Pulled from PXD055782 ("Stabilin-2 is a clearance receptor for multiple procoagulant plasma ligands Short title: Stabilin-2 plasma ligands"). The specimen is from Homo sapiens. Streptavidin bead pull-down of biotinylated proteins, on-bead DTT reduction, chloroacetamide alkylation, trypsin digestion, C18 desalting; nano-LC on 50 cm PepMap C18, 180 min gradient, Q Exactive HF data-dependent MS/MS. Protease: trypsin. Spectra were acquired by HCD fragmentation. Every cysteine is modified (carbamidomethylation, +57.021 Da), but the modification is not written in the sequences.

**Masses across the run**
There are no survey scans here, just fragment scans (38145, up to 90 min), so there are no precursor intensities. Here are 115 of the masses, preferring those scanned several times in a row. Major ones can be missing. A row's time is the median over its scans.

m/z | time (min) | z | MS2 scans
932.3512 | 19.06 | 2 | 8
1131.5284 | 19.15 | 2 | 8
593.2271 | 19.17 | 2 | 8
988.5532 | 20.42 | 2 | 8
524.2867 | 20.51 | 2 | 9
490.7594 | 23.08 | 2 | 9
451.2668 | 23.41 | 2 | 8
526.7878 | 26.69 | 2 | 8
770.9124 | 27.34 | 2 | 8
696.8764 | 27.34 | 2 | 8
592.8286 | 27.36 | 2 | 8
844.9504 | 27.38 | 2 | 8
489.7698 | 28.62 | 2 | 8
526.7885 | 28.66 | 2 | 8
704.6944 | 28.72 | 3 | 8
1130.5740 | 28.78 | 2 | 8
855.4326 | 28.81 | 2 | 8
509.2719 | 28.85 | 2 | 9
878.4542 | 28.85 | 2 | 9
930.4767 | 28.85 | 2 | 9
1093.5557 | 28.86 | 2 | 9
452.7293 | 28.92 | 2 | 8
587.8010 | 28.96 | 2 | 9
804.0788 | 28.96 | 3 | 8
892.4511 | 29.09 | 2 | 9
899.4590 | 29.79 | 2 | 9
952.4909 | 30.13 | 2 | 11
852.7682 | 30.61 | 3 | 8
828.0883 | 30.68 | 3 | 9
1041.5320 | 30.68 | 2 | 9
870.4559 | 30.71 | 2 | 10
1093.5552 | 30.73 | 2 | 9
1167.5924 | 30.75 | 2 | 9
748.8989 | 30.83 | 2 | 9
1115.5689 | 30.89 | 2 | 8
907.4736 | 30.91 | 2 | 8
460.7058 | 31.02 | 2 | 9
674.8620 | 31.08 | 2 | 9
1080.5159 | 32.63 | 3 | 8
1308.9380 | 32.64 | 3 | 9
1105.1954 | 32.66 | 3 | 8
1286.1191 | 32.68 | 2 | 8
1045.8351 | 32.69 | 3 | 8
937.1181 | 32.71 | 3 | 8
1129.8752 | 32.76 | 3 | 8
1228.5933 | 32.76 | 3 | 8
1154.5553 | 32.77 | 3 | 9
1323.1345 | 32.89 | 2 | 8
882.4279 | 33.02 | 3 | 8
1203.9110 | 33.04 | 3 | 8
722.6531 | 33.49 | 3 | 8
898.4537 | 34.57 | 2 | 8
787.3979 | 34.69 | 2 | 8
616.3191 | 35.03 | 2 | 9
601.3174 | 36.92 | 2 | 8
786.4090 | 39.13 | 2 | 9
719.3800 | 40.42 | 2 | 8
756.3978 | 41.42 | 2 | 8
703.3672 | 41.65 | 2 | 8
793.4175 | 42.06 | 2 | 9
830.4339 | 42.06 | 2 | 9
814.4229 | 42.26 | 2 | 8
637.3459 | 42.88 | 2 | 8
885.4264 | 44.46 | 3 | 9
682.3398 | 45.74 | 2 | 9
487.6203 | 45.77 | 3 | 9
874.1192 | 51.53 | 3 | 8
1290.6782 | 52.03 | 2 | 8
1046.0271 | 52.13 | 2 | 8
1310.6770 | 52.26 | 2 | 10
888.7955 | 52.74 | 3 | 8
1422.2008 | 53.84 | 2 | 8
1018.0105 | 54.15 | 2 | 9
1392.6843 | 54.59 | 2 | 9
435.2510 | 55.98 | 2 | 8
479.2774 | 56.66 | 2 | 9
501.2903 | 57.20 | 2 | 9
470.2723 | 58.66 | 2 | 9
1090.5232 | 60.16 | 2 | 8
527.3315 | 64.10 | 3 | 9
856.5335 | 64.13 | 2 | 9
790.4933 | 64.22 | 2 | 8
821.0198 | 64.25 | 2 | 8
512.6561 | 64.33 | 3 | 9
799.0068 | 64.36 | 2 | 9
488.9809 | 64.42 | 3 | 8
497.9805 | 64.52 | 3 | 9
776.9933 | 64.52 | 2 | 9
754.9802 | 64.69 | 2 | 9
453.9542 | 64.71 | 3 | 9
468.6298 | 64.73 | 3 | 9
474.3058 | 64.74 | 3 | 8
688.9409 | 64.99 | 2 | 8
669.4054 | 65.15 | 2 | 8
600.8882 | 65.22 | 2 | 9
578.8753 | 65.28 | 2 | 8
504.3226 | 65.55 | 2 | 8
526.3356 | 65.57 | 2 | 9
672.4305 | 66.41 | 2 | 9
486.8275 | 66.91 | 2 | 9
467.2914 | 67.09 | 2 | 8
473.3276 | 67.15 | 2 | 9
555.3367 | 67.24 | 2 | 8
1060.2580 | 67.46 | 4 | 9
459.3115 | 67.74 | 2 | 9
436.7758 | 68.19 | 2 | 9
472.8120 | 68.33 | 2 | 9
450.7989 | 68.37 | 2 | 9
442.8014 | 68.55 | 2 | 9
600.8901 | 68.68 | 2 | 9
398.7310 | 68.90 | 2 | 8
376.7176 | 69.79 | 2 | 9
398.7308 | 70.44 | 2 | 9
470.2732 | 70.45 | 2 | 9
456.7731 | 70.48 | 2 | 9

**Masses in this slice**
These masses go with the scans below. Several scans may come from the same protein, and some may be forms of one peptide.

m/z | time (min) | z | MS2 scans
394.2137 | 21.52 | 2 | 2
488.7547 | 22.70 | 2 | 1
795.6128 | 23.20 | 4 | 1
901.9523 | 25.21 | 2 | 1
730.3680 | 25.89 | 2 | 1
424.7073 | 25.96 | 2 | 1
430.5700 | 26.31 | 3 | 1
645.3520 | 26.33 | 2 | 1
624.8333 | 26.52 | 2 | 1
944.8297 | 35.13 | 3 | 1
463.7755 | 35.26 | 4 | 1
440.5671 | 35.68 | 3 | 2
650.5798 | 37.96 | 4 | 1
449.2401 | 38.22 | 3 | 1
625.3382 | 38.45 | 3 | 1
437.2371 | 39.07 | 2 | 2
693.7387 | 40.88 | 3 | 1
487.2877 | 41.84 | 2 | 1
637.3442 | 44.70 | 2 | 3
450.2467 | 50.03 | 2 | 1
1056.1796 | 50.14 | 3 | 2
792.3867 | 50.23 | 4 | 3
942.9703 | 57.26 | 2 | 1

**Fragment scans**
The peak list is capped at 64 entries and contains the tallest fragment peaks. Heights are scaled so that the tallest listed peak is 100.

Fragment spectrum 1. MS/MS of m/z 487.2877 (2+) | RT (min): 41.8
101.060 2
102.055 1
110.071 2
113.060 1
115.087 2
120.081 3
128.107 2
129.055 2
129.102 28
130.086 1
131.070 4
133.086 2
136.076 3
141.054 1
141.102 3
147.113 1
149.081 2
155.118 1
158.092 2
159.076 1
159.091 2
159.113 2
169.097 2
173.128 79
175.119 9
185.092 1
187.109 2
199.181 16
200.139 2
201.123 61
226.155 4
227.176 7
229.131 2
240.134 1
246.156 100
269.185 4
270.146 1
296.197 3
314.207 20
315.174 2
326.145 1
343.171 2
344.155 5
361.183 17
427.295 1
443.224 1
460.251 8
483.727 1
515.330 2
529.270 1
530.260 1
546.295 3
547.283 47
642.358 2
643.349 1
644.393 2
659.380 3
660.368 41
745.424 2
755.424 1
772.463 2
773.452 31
Identified fragments:
175.119	y1
246.156	y2
361.183	y3
460.251	y4
547.283	y5
660.368	y6
773.452	y7
201.123	b2
314.207	b3
427.295	b4
158.092	y1-NH3
229.131	y2-NH3
343.171	y3-H2O
344.155	y3-NH3
443.224	y4-NH3
529.270	y5-H2O
530.260	y5-NH3
642.358	y6-H2O
296.197	b3-H2O
173.128	a2
159.113	SV-CO internal
169.097	SV-H2O internal
187.109	SV internal
199.181	LL-CO internal
227.176	LL internal
ID: SLLLSVN[Deamidated]AR [almost certain, 99%]
Protein: Neutral alpha-glucosidase AB (GANAB, Q14697)

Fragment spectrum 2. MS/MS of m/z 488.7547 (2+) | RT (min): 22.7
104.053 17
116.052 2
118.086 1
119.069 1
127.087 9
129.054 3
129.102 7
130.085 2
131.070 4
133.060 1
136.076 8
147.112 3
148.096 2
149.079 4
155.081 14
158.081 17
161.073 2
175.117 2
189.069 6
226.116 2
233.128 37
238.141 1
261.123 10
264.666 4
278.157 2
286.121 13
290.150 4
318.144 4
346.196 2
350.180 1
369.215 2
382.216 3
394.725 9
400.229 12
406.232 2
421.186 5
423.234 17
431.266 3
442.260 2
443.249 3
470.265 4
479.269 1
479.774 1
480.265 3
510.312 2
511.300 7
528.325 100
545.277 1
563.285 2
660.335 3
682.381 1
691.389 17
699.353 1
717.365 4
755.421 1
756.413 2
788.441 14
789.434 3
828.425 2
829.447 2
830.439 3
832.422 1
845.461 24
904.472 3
Identified fragments:
147.112	y1
431.266	y3
528.325	y4
264.666	y4++
691.389	y5
346.196	y5++
788.441	y6
394.725	y6++
845.461	y7
423.234	y7++
189.069	b2
286.121	b3
129.102	y1-H2O
130.085	y1-NH3
510.312	y4-H2O
511.300	y4-NH3
828.425	y7-NH3
161.073	a2
127.087	GP-CO internal
155.081	GP internal
226.116	PQ internal
233.128	PY-CO internal
261.123	PY internal
318.144	GPY internal
382.216	PQR internal
104.053	immonium M
136.076	immonium Y
ID: MGPYPQRK [almost certain, 99%]
Protein: Hypoxia up-regulated protein 1 (HYOU1, Q9Y4L1)

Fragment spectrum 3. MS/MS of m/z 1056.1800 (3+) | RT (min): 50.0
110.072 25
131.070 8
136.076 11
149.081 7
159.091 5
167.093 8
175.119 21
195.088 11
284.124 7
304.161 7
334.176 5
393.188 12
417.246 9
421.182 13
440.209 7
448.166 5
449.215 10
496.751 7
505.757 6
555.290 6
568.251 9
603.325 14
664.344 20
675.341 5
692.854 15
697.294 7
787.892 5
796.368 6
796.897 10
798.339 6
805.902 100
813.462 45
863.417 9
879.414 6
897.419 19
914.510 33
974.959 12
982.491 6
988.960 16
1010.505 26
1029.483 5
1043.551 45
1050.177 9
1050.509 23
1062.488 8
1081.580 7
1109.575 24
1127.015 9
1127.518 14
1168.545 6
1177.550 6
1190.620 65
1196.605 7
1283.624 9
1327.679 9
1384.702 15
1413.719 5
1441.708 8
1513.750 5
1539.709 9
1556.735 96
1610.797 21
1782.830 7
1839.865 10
Identified fragments:
175.119	y1
304.161	y2
417.246	y3
603.325	y4
813.462	y6
914.510	y7
1043.551	y8
1190.620	y9
1327.679	y10
664.344	y10++
1384.702	y11
692.854	y11++
1513.750	y12
1610.797	y13
805.902	y13++
863.417	y14++
1029.483	y18++
796.368	b7
897.419	b8
449.215	b8++
1010.505	b9
505.757	b9++
1109.575	b10
555.290	b10++
1196.605	b11
1441.708	b14
1556.735	b15
1782.830	b17
1839.865	b18
988.960	b19++
1062.488	b20++
1127.015	b21++
796.897	y13-H2O++
879.414	b8-H2O
440.209	b8-H2O++
496.751	b9-H2O++
1539.709	b15-NH3
1081.580	a10
1413.719	a14
1050.177	parent-H2O+++
1050.509	parent-NH3+++
167.093	GH-CO internal
195.088	GH internal
284.124	ADP internal
421.182	PEGH internal
568.251	PEGHF internal
697.294	PEGHFE internal
110.072	immonium H
159.091	immonium W
1127.518	b21++ 13C
ID: RFSFSGNTLVSSSADPEGHFETPIWIER [almost certain, 99%]
Protein: Neutral alpha-glucosidase AB (GANAB, Q14697)

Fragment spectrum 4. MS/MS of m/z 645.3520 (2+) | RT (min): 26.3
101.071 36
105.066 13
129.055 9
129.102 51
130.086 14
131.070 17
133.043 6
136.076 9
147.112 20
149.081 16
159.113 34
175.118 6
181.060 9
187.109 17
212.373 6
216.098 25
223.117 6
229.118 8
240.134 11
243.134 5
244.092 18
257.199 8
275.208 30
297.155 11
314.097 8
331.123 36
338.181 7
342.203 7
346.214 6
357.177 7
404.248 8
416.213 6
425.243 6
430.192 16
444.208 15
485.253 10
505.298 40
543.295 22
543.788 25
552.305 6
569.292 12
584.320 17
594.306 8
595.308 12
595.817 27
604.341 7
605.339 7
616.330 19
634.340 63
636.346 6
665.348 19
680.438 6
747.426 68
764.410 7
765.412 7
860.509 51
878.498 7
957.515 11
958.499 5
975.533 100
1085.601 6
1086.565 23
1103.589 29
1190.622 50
Identified fragments:
147.112	y1
275.208	y2
404.248	y3
505.298	y4
634.340	y5
747.426	y6
860.509	y7
975.533	y8
1103.589	y9
552.305	y9++
1190.622	y10
595.817	y10++
187.109	b2
430.192	b4
129.102	y1-H2O
130.086	y1-NH3
257.199	y2-H2O
616.330	y5-H2O
957.515	y8-H2O
958.499	y8-NH3
1085.601	y9-H2O
1086.565	y9-NH3
543.295	y9-H2O++
543.788	y9-NH3++
297.155	b3-H2O
159.113	a2
636.346	parent-H2O++
216.098	SQ internal
229.118	DL internal
243.134	IE internal
244.092	QD internal
331.123	SQD internal
342.203	DLI internal
357.177	QDL internal
444.208	SQDL internal
101.071	immonium Q
ID: VSQDLIETEKK [almost certain, 99%]
Protein: Isoform 4 of Inhibitor of nuclear factor kappa-B kinase-interacting protein (IKBIP, Q70UQ0-4)

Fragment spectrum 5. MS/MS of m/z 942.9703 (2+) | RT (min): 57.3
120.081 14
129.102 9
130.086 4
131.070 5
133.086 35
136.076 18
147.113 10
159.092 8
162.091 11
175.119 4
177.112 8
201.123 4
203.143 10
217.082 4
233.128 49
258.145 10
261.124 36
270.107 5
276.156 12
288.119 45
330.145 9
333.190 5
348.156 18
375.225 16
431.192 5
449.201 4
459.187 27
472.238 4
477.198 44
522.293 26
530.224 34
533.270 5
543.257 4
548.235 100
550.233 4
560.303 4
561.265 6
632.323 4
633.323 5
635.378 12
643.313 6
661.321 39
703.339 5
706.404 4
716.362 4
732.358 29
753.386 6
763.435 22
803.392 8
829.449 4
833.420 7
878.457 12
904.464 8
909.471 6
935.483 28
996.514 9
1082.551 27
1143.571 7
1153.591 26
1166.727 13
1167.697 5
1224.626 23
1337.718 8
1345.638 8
Identified fragments: none made
ID: no confident match

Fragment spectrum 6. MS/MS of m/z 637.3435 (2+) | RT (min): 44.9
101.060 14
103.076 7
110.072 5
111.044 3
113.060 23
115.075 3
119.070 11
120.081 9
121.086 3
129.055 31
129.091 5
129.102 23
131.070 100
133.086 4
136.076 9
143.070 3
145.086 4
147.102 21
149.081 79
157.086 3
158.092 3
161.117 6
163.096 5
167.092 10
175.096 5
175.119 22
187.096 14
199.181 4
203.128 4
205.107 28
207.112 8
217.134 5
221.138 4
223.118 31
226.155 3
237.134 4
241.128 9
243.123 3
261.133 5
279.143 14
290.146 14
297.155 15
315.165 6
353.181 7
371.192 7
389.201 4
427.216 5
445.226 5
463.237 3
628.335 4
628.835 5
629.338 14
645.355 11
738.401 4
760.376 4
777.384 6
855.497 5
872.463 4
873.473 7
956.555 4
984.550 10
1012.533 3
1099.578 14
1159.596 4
Identified fragments:
175.119	y1
290.146	y2
645.355	y5
760.376	y6
873.473	y7
629.338	b5
855.497	b7
984.550	b8
1099.578	b9
158.092	y1-NH3
1012.533	y8-NH3
1159.596	y9-NH3
217.134	a2
956.555	a8
628.335	parent-H2O++
628.835	parent-NH3++
120.081	immonium F
ID: PFRLDLLEDR [highly likely, 90%]
Protein: Neutral alpha-glucosidase AB (GANAB, Q14697)

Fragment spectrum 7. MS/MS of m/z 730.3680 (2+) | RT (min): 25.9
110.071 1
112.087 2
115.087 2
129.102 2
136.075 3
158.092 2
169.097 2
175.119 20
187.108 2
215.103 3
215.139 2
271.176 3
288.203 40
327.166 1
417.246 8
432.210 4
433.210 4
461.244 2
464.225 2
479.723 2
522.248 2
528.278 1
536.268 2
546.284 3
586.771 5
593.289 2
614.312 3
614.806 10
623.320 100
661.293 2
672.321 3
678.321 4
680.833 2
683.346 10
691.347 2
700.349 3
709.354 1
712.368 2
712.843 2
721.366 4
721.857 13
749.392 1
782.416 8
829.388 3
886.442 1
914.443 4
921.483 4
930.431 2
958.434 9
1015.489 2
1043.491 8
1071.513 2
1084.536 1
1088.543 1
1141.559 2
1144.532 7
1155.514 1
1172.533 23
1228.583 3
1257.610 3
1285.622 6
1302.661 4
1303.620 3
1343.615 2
Identified fragments:
175.119	y1
288.203	y2
417.246	y3
546.284	y4
683.346	y5
782.416	y6
623.320	y10++
680.833	y11++
215.103	b2
678.321	b6
914.443	b8
1043.491	b9
522.248	b9++
1172.533	b10
586.771	b10++
1285.622	b11
158.092	y1-NH3
271.176	y2-NH3
528.278	y4-H2O
921.483	y7-NH3
461.244	y7-NH3++
614.312	y10-H2O++
614.806	y10-NH3++
672.321	y11-NH3++
661.293	b6-NH3
1155.514	b10-NH3
187.108	a2
1015.489	a9
1144.532	a10
721.366	parent-H2O++
721.857	parent-NH3++
464.225	SGYR internal
110.071	immonium H
112.087	immonium R-NH3
136.075	immonium Y
ID: VDSGYRVHEELR [almost certain, 99%]
Protein: Neutral alpha-glucosidase AB (GANAB, Q14697)

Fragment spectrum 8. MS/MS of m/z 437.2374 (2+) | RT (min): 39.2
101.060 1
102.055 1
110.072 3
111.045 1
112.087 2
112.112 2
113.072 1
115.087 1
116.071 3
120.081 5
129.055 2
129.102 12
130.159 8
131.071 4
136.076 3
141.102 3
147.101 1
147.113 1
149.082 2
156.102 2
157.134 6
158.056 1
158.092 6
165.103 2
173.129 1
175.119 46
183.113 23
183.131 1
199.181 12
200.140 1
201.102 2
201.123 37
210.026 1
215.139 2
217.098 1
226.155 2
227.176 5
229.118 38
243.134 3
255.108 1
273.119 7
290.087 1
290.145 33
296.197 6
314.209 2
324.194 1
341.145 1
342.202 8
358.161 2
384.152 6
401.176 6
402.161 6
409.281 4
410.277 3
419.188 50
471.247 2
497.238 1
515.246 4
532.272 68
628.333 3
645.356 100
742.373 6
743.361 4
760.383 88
Compared with scan 6, the neutral mass is about 400.21 Da lighter. Shared peaks include that scan's y1, y2, y5 and y6. Shifted by that mass: scan 6's b5 to 229.118 (b2 here).
Identified fragments:
175.119	y1
290.145	y2
419.188	y3
532.272	y4
645.356	y5
760.383	y6
229.118	b2
342.202	b3
158.092	y1-NH3
273.119	y2-NH3
401.176	y3-H2O
402.161	y3-NH3
515.246	y4-NH3
628.333	y5-NH3
742.373	y6-H2O
743.361	y6-NH3
324.194	b3-H2O
201.123	a2
314.209	a3
199.181	LL-CO internal
215.139	LE-CO internal
227.176	LL internal
243.134	LE internal
358.161	LED internal
471.247	DLLE internal
102.055	immonium E
112.087	immonium R-NH3
ID: LDLLEDR [almost certain, 99%]
Protein: Neutral alpha-glucosidase AB (GANAB, Q14697)

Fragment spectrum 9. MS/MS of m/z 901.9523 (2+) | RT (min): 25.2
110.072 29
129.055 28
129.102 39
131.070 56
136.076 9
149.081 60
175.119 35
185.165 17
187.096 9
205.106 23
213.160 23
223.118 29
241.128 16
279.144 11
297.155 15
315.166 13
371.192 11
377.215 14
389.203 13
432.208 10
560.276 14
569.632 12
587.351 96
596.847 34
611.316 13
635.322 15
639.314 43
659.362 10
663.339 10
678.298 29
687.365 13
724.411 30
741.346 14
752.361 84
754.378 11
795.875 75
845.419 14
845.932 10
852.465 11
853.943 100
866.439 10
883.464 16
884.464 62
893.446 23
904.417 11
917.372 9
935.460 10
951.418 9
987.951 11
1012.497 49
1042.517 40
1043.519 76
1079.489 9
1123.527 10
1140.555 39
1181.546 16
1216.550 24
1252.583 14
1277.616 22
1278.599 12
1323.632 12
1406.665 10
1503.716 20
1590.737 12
Identified fragments:
175.119	y1
377.215	y3
587.351	y5
724.411	y6
852.465	y7
1012.497	y8
1140.555	y9
1277.616	y10
639.314	y10++
1406.665	y11
1503.716	y12
752.361	y12++
1590.737	y13
795.875	y13++
845.419	y14++
213.160	b2
663.339	b6
1079.489	b9
1216.550	b10
1123.527	y9-NH3
185.165	a2
893.446	parent-NH3++
110.072	immonium H
ID: LVSPEHQCQHPLTTR [almost certain, 99%]
Protein: Latent-transforming growth factor beta-binding protein 3 (LTBP3, Q9NS15)

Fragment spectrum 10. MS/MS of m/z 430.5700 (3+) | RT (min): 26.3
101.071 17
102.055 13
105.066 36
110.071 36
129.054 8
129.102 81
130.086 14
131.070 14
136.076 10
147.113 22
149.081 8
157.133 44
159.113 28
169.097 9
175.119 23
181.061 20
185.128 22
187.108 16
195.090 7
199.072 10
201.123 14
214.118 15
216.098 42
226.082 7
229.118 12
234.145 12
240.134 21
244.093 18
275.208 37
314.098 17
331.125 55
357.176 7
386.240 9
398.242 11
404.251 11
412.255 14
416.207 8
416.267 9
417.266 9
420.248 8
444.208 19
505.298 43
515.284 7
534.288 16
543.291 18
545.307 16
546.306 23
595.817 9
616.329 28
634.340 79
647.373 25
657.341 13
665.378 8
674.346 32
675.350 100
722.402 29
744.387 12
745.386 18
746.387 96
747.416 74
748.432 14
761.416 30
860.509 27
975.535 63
Same neutral mass as scan 4, in a different charge state and at about the same time. Shared peaks include that scan's y1, y2, y3, y4, y5, y7, y8 and y10++.
Identified fragments:
147.113	y1
275.208	y2
404.251	y3
505.298	y4
634.340	y5
860.509	y7
975.535	y8
595.817	y10++
187.108	b2
129.102	y1-H2O
130.086	y1-NH3
386.240	y3-H2O
616.329	y5-H2O
543.291	y9-H2O++
169.097	b2-H2O
159.113	a2
331.125	SQD internal
357.176	QDL internal
444.208	SQDL internal
101.071	immonium Q
102.055	immonium E
ID: VSQDLIETEKK [almost certain, 99%]
Protein: Isoform 4 of Inhibitor of nuclear factor kappa-B kinase-interacting protein (IKBIP, Q70UQ0-4)

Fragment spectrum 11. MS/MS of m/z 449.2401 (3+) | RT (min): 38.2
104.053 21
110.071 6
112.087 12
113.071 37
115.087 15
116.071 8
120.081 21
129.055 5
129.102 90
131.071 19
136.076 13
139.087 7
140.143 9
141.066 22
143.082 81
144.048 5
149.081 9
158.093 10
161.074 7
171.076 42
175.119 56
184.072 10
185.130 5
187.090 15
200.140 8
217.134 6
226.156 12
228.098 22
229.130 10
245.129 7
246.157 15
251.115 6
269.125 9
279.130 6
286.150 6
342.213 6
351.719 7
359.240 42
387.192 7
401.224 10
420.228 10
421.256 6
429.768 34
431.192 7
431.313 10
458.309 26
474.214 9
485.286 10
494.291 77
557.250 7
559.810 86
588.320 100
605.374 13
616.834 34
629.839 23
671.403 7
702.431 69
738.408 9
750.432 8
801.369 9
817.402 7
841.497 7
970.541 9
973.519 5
Identified fragments:
175.119	y1
246.157	y2
359.240	y3
458.309	y4
605.374	y5
702.431	y6
351.719	y6++
429.768	y7++
494.291	y8++
559.810	y9++
588.320	y10++
616.834	y11++
171.076	b2
228.098	b3
158.093	y1-NH3
229.130	y2-NH3
342.213	y3-NH3
841.497	y7-NH3
421.256	y7-NH3++
970.541	y8-NH3
485.286	y8-H2O++
143.082	a2
185.130	LA internal
217.134	PF-CO internal
245.129	PF internal
286.150	ER internal
474.214	GMER internal
104.053	immonium M
112.087	immonium R-NH3
120.081	immonium F
ID: [Delta:H(2)C(2)]-SGGMERPFVLAR [highly likely, 85%]; alternatively other [less likely, 15%]
Protein: Neutral alpha-glucosidase AB (GANAB, Q14697)

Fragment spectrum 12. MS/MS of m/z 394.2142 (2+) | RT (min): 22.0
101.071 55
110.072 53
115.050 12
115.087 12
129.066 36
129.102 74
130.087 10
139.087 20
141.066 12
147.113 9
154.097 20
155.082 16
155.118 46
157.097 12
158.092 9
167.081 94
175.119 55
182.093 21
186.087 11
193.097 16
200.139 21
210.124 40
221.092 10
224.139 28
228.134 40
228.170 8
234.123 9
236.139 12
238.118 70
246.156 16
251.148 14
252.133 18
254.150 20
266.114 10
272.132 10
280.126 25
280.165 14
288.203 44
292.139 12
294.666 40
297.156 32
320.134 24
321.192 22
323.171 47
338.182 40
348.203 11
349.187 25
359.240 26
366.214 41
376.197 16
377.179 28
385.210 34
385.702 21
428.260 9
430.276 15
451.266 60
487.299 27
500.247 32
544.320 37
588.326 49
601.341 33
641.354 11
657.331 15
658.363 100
Identified fragments:
175.119	y1
246.156	y2
359.240	y3
430.276	y4
487.299	y5
544.320	y6
601.341	y7
658.363	y8
129.066	b2
186.087	b3
101.071	a2
158.092	a3
ID: GAGGGGALAR isolated at M+1 [almost certain, 99%]
Protein: Latent-transforming growth factor beta-binding protein 3 (LTBP3, Q9NS15)

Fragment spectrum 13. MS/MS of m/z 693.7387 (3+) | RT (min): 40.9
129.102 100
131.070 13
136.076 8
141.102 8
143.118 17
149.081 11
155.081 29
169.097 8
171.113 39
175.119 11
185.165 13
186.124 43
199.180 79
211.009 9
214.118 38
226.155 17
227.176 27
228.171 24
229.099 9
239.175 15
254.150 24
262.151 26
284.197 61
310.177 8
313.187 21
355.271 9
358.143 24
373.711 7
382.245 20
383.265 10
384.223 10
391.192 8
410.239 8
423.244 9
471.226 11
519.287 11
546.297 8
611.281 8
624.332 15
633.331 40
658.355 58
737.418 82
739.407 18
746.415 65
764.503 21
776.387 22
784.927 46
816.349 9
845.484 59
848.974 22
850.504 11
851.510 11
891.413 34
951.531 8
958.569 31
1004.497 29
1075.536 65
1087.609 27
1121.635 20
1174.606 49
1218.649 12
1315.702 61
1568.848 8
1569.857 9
Identified fragments:
175.119	y1
262.151	y2
391.192	y3
519.287	y4
633.331	y5
746.415	y6
373.711	y6++
845.484	y7
423.244	y7++
958.569	y8
1087.609	y9
1218.649	y10
1315.702	y11
658.355	y11++
1568.848	y14
784.927	y14++
848.974	y15++
171.113	b2
284.197	b3
383.265	b4
764.503	b8
1121.635	b11
143.118	a2
355.271	a4
155.081	PG internal
226.155	KP internal
228.171	VK internal
229.099	PM internal
254.150	PGV internal
358.143	PME internal
382.245	VKPG internal
471.226	PMEI internal
611.281	PGVPME internal
1569.857	y14 13C
ID: VAIVKPGVPMEIVLNKESR [almost certain, 99%]
Protein: Hypoxia up-regulated protein 1 (HYOU1, Q9Y4L1)
Probably mixed in: NVVALDTEVASNR, 2+, precursor 694.36. Ions: b2 214.118, b3 313.187, b4 384.223, y5 546.297, y7 776.387, y8 891.413, y9 1004.497, y10 1075.536, y11 1174.606

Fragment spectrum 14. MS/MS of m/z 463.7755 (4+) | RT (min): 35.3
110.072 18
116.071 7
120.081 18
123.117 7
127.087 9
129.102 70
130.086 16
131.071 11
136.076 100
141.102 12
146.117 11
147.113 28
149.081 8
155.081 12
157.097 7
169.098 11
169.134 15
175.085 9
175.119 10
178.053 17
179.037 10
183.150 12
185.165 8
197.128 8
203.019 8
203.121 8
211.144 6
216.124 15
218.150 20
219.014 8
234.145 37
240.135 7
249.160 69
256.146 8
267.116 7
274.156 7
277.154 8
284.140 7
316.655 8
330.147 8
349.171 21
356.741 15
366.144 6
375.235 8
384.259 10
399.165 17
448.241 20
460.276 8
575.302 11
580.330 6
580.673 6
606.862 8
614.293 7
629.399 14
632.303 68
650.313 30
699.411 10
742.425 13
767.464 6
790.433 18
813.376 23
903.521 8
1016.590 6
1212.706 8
Identified fragments:
147.113	y1
218.150	y2
460.276	y4
575.302	y5
790.433	y7
903.521	y8
1016.590	y9
1212.706	y11
606.862	y11++
580.330	y16+++
211.144	b2
129.102	y1-H2O
130.086	y1-NH3
183.150	a2
ID: LPATEKPVLLSKDIEAK [almost certain, 99%]
Protein: Hypoxia up-regulated protein 1 (HYOU1, Q9Y4L1)

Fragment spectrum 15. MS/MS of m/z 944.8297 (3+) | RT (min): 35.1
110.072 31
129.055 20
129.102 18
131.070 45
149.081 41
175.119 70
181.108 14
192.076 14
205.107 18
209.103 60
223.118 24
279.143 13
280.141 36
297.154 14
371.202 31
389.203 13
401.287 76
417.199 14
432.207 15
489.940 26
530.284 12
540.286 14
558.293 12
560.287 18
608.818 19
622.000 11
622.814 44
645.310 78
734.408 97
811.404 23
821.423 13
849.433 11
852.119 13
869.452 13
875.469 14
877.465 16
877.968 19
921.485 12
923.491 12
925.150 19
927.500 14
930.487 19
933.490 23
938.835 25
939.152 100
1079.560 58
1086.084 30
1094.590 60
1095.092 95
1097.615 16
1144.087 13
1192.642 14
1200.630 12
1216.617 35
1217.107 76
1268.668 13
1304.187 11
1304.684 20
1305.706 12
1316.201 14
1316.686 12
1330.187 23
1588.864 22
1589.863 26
Identified fragments:
175.119	y1
401.287	y3
1079.560	y9
540.286	y9++
1192.642	y10
1588.864	y13
1094.590	y18++
875.469	y22+++
209.103	b2
280.141	b3
417.199	b4
530.284	b5
645.310	b6
558.293	b10++
622.814	b11++
877.465	b15++
1086.084	y18-NH3++
1268.668	y21-NH3++
1304.187	y22-NH3++
181.108	a2
389.203	a4
938.835	parent-H2O+++
939.152	parent-NH3+++
110.072	immonium H
877.968	b15++ 13C
1095.092	y18++ 13C
1304.684	y22-NH3++ 13C
1589.863	y13 13C
ID: AHAHLDTGRREPWLLPSQHNDIIR [almost certain, 99%]
Protein: Neutral alpha-glucosidase AB (GANAB, Q14697)

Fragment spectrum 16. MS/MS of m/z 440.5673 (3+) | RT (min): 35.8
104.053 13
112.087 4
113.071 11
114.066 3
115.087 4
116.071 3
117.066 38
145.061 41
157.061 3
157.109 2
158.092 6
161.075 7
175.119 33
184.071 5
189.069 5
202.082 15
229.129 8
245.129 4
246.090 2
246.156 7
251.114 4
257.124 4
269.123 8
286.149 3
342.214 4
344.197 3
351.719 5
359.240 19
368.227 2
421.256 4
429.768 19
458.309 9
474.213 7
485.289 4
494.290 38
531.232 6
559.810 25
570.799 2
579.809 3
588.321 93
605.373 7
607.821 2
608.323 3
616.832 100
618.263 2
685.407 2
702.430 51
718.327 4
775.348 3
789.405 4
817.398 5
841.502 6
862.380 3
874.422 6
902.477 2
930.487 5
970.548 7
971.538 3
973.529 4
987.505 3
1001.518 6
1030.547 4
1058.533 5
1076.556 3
Against scan 11, the neutral mass is about 26.02 Da lighter. The peaks in common include scan 11's y5, y6, y6++, y7++, y8++, y9++, y10++ and y11++. Shifted by that mass: that scan's b2 to 145.061, b3 to 202.082.
Identified fragments:
175.119	y1
246.156	y2
359.240	y3
458.309	y4
605.373	y5
702.430	y6
351.719	y6++
429.768	y7++
494.290	y8++
559.810	y9++
588.321	y10++
616.832	y11++
145.061	b2
202.082	b3
618.263	b6
862.380	b8
157.109	y1-H2O
158.092	y1-NH3
229.129	y2-NH3
342.214	y3-NH3
685.407	y6-NH3
841.502	y7-NH3
421.256	y7-NH3++
970.548	y8-NH3
485.289	y8-H2O++
579.809	y10-NH3++
607.821	y11-H2O++
608.323	y11-NH3++
184.071	b3-H2O
117.066	a2
161.075	GM-CO internal
189.069	GM internal
245.129	PF internal
246.090	GGM internal
286.149	ER internal
344.197	PFV internal
474.213	GMER internal
104.053	immonium M
112.087	immonium R-NH3
ID: SGGMERPFVLAR [almost certain, 99%]
Protein: Neutral alpha-glucosidase AB (GANAB, Q14697)

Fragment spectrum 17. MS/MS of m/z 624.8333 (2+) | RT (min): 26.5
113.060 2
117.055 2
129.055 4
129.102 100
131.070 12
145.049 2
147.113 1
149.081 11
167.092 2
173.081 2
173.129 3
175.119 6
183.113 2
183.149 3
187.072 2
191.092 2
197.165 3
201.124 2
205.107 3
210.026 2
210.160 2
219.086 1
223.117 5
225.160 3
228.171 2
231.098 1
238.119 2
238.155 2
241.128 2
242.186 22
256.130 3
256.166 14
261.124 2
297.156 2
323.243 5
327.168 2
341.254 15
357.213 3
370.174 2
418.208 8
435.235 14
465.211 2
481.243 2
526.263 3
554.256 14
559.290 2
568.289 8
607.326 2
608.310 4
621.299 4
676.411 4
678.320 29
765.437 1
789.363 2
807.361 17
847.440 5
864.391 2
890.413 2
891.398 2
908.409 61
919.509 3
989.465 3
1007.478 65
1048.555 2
Identified fragments:
175.119	y1
435.235	y3
621.299	y5
678.320	y6
807.361	y7
908.409	y8
1007.478	y9
568.289	y10++
242.186	b2
341.254	b3
418.208	y3-NH3
989.465	y9-H2O
559.290	y10-H2O++
225.160	b2-NH3
323.243	b3-H2O
173.129	VT-CO internal
183.113	VT-H2O internal
187.072	EG internal
201.124	VT internal
228.171	KV internal
231.098	TE internal
261.124	PY internal
ID: LKVTEGGEPYR [almost certain, 99%]
Protein: Neutral alpha-glucosidase AB (GANAB, Q14697)

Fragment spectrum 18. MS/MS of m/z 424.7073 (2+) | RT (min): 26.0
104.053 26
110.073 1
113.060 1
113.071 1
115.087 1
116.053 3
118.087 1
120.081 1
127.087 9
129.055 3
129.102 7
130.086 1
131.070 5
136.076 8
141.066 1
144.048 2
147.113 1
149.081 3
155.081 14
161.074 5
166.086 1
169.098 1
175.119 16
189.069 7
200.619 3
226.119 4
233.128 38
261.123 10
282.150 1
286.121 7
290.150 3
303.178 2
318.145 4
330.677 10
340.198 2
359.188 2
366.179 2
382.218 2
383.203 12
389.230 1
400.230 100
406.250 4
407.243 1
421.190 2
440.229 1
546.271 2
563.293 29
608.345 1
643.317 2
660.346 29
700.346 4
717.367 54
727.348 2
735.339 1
Compared with scan 2, the neutral mass is about 128.09 Da lighter. Shared peaks include that scan's b2 and b3. Moved by the same mass, divided by the ion's charge: scan 2's y3 to 303.178 (y2 here), y4 to 400.230 (y3 here), y5 to 563.293 (y4 here), y5++ to 282.150 (y4++ here), y6 to 660.346 (y5 here).
Identified fragments:
175.119	y1
303.178	y2
400.230	y3
563.293	y4
282.150	y4++
660.346	y5
330.677	y5++
717.367	y6
359.188	y6++
189.069	b2
286.121	b3
382.218	y3-H2O
383.203	y3-NH3
546.271	y4-NH3
643.317	y5-NH3
700.346	y6-NH3
161.074	a2
127.087	GP-CO internal
155.081	GP internal
226.119	PQ internal
233.128	PY-CO internal
261.123	PY internal
318.145	GPY internal
104.053	immonium M
136.076	immonium Y
ID: MGPYPQR [almost certain, 99%]
Protein: Hypoxia up-regulated protein 1 (HYOU1, Q9Y4L1)

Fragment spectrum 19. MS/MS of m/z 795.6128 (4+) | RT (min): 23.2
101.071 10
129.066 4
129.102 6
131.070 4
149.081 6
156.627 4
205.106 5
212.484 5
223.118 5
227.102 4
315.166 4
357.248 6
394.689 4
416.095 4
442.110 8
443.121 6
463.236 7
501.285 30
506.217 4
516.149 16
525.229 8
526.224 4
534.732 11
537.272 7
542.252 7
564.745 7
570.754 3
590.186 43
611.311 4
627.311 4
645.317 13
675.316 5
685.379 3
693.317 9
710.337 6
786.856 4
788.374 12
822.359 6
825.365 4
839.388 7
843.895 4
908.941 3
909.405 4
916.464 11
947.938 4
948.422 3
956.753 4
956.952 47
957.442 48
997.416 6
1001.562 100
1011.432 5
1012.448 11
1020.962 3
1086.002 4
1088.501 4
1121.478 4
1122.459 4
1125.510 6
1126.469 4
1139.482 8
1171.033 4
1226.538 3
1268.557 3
Identified fragments:
788.374	y7
394.689	y7++
916.464	y8
1088.501	y10
843.895	y15++
956.952	y17++
1020.962	y18++
1171.033	y22++
542.252	b5
710.337	b7
839.388	b8
1011.432	b10
506.217	b10++
534.732	b11++
1139.482	b12
129.102	y1-H2O
315.166	y3-NH3
947.938	y17-H2O++
948.422	y17-NH3++
1012.448	y18-NH3++
1226.538	y23-H2O++
525.229	b5-NH3
693.317	b7-NH3
822.359	b8-NH3
526.224	b11-NH3++
1121.478	b12-H2O
1122.459	b12-NH3
101.071	immonium Q
ID: [Delta:H(2)C(2)]-QGSKDPAEGDGAQPEETPRDGDKPEETQGK [less likely, 30%]; alternatively other [more likely than not, 70%]
Protein: Neutral alpha-glucosidase AB (GANAB, Q14697), if the peptide is right

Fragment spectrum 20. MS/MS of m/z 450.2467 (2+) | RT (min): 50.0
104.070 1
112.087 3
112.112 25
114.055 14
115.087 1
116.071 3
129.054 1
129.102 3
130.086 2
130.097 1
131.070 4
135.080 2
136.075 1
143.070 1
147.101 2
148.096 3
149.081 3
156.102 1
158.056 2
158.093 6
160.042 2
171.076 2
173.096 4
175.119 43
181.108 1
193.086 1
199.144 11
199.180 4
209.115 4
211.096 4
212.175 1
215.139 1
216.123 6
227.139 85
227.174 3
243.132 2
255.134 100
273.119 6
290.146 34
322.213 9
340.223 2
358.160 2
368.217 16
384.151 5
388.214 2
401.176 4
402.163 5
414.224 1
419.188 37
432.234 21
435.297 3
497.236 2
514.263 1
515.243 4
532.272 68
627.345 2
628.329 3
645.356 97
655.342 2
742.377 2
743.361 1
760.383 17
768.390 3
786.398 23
Compared with scan 8, the neutral mass is about 26.02 Da heavier. Recurring here: scan 8's y1, y2, y3, y4, y5 and y6. Shifted by that mass: scan 8's b2 to 255.134, b3 to 368.217.
Identified fragments:
175.119	y1
290.146	y2
419.188	y3
532.272	y4
645.356	y5
760.383	y6
255.134	b2
368.217	b3
158.093	y1-NH3
273.119	y2-NH3
401.176	y3-H2O
402.163	y3-NH3
514.263	y4-H2O
515.243	y4-NH3
627.345	y5-H2O
628.329	y5-NH3
742.377	y6-H2O
743.361	y6-NH3
112.112	a1
227.139	a2
340.223	a3
199.180	LL-CO internal
215.139	LE-CO internal
227.174	LL internal
243.132	LE internal
358.160	LED internal
112.087	immonium R-NH3
ID: [Delta:H(2)C(2)]-LDLLEDR [highly likely, 90%]
Protein: Neutral alpha-glucosidase AB (GANAB, Q14697)

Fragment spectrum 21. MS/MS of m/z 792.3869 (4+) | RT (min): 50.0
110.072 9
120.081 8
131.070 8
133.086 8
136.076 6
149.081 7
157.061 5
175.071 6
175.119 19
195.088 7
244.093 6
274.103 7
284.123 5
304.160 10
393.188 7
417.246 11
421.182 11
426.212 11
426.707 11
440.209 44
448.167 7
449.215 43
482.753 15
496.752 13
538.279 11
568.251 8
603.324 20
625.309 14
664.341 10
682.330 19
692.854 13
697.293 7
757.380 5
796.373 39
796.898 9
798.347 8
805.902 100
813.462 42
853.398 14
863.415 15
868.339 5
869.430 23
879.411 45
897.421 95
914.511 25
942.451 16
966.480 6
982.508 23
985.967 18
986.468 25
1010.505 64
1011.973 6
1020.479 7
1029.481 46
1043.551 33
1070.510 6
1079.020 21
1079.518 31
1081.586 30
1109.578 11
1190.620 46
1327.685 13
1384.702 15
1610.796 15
Same neutral mass as scan 3, at another charge and at about the same time. Shared peaks include scan 3's y10, y10++, y11, y11++, y13, y13++, y14++ and y18++.
Identified fragments:
175.119	y1
304.160	y2
417.246	y3
603.324	y4
813.462	y6
914.511	y7
1043.551	y8
1190.620	y9
1327.685	y10
664.341	y10++
1384.702	y11
692.854	y11++
757.380	y12++
1610.796	y13
805.902	y13++
863.415	y14++
942.451	y16++
985.967	y17++
1029.481	y18++
1079.020	y19++
538.279	b4
625.309	b5
682.330	b6
796.373	b7
897.421	b8
449.215	b8++
1010.505	b9
1109.578	b10
796.898	y13-H2O++
1020.479	y18-H2O++
1070.510	y19-NH3++
879.411	b8-H2O
440.209	b8-H2O++
496.752	b9-H2O++
869.430	a8
982.508	a9
1081.586	a10
157.061	SS-H2O internal
175.071	SS internal
195.088	GH internal
274.103	SAD internal
284.123	ADP internal
421.182	PEGH internal
568.251	PEGHF internal
697.293	PEGHFE internal
110.072	immonium H
120.081	immonium F
986.468	y17++ 13C
1079.518	y19++ 13C
ID: RFSFSGNTLVSSSADPEGHFETPIWIER [almost certain, 99%]
Protein: Neutral alpha-glucosidase AB (GANAB, Q14697)

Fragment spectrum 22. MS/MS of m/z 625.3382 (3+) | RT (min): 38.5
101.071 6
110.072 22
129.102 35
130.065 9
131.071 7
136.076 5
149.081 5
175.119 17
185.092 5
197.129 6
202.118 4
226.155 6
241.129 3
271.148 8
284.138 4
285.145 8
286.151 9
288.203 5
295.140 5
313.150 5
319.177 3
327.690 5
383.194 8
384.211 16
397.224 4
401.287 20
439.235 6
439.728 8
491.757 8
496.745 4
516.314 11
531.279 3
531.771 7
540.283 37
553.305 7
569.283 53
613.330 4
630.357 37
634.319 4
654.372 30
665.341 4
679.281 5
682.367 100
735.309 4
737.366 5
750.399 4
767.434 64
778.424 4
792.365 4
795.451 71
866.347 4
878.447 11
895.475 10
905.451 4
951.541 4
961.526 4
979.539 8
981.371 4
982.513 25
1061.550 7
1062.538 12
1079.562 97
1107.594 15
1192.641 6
Compared with scan 15, this peptide measures about 958.47 Da lighter. Recurring here: scan 15's y1, y3, y9, y9++ and y10.
Identified fragments:
175.119	y1
288.203	y2
401.287	y3
516.314	y4
630.357	y5
384.211	y6++
895.475	y7
982.513	y8
491.757	y8++
1079.562	y9
540.283	y9++
1192.641	y10
286.151	b2
569.283	b4
285.145	b4++
682.367	b5
795.451	b6
979.539	b8
1107.594	b9
737.366	b12++
613.330	y5-NH3
878.447	y7-NH3
439.235	y7-H2O++
439.728	y7-NH3++
1061.550	y9-H2O
1062.538	y9-NH3
531.279	y9-H2O++
531.771	y9-NH3++
665.341	b5-NH3
778.424	b6-NH3
961.526	b8-H2O
654.372	a5
951.541	a8
185.092	PS internal
284.138	PW internal
295.140	PSQ-H2O internal
313.150	PSQ internal
397.224	PWL internal
679.281	PSQHND internal
101.071	immonium Q
110.072	immonium H
ID: REPWLLPSQHNDIIR [almost certain, 99%]
Protein: Neutral alpha-glucosidase AB (GANAB, Q14697)

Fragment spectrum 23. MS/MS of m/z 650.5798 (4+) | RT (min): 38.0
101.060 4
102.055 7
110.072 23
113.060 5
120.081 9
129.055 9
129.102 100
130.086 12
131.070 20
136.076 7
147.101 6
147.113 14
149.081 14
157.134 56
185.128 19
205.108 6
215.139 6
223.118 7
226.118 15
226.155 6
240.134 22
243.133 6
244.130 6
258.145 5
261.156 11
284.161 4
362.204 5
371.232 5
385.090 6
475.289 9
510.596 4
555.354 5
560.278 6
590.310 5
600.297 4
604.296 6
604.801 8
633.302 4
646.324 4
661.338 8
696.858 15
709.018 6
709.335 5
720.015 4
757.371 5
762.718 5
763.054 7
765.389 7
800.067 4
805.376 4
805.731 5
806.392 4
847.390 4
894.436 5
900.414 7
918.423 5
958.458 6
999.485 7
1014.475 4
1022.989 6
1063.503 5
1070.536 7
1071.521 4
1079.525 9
Identified fragments:
147.113	y1
261.156	y2
362.204	y3
475.289	y4
590.310	y5
604.801	y10++
661.338	y11++
696.858	y12++
765.389	y13++
510.596	y13+++
958.458	y16++
1022.989	y17++
1079.525	y18++
720.015	y18+++
762.718	y19+++
805.731	y20+++
185.128	b2
555.354	b5
1070.536	b9
604.296	b10++
709.018	b18+++
129.102	y1-H2O
130.086	y1-NH3
244.130	y2-NH3
1014.475	y17-NH3++
157.134	a2
646.324	parent-NH3++++
215.139	LT internal
240.134	EK-H2O internal
243.133	IE internal
258.145	EK internal
102.055	immonium E
110.072	immonium H
120.081	immonium F
763.054	y19+++ 13C
ID: AIEKLEEEQHALFARDEDLTNK [almost certain, 99%]
Protein: Isoform 4 of Inhibitor of nuclear factor kappa-B kinase-interacting protein (IKBIP, Q70UQ0-4)

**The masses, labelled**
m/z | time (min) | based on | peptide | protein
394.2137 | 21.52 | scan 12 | GAGGGGALAR isolated at M+1 | LTBP3
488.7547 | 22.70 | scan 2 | MGPYPQRK | HYOU1
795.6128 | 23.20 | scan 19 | [Delta:H(2)C(2)]-QGSKDPAEGDGAQPEETPRDGDKPEETQGK (only a guess) | GANAB, if the peptide is right
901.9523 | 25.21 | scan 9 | LVSPEHQCQHPLTTR | LTBP3
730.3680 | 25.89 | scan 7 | VDSGYRVHEELR | GANAB
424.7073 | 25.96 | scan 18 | MGPYPQR | HYOU1
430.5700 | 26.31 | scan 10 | VSQDLIETEKK | IKBIP
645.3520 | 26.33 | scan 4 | VSQDLIETEKK | IKBIP
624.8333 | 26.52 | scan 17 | LKVTEGGEPYR | GANAB
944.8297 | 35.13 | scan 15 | AHAHLDTGRREPWLLPSQHNDIIR | GANAB
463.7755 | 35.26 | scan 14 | LPATEKPVLLSKDIEAK | HYOU1
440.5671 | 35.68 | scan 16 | SGGMERPFVLAR | GANAB
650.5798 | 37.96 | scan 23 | AIEKLEEEQHALFARDEDLTNK | IKBIP
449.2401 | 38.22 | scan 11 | [Delta:H(2)C(2)]-SGGMERPFVLAR | GANAB
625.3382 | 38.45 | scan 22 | REPWLLPSQHNDIIR | GANAB
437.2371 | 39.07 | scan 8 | LDLLEDR | GANAB
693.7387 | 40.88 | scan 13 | VAIVKPGVPMEIVLNKESR | HYOU1
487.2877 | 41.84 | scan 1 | SLLLSVN[Deamidated]AR | GANAB
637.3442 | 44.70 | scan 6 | PFRLDLLEDR | GANAB
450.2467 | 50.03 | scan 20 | [Delta:H(2)C(2)]-LDLLEDR | GANAB
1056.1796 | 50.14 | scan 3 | RFSFSGNTLVSSSADPEGHFETPIWIER | GANAB
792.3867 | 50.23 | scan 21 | RFSFSGNTLVSSSADPEGHFETPIWIER | GANAB
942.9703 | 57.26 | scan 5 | unassigned | -

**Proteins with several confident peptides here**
- Scans 1, 3, 6, 7, 8, 11, 15, 16, 17, 20, 21 and 22: 9 peptides of Neutral alpha-glucosidase AB (GANAB, Q14697). These scans cover residues 155-173, 268-278, 473-484, 591-602, 675-698 and 864-891 of its 944 residues. Scan 19 may belong here too.
- Scans 2, 13, 14 and 18: 4 peptides of Hypoxia up-regulated protein 1 (HYOU1, Q9Y4L1). These scans cover residues 47-65, 473-480 and 878-894 of its 999 residues.
- Scans 4, 10 and 23: 2 peptides of Isoform 4 of Inhibitor of nuclear factor kappa-B kinase-interacting protein (IKBIP, Q70UQ0-4). These scans cover residues 237-258 and 286-296 of its 377 residues.
- Scans 9 and 12: 2 peptides of Latent-transforming growth factor beta-binding protein 3 (LTBP3, Q9NS15). These scans cover residues 50-59 and 408-422 of its 1303 residues.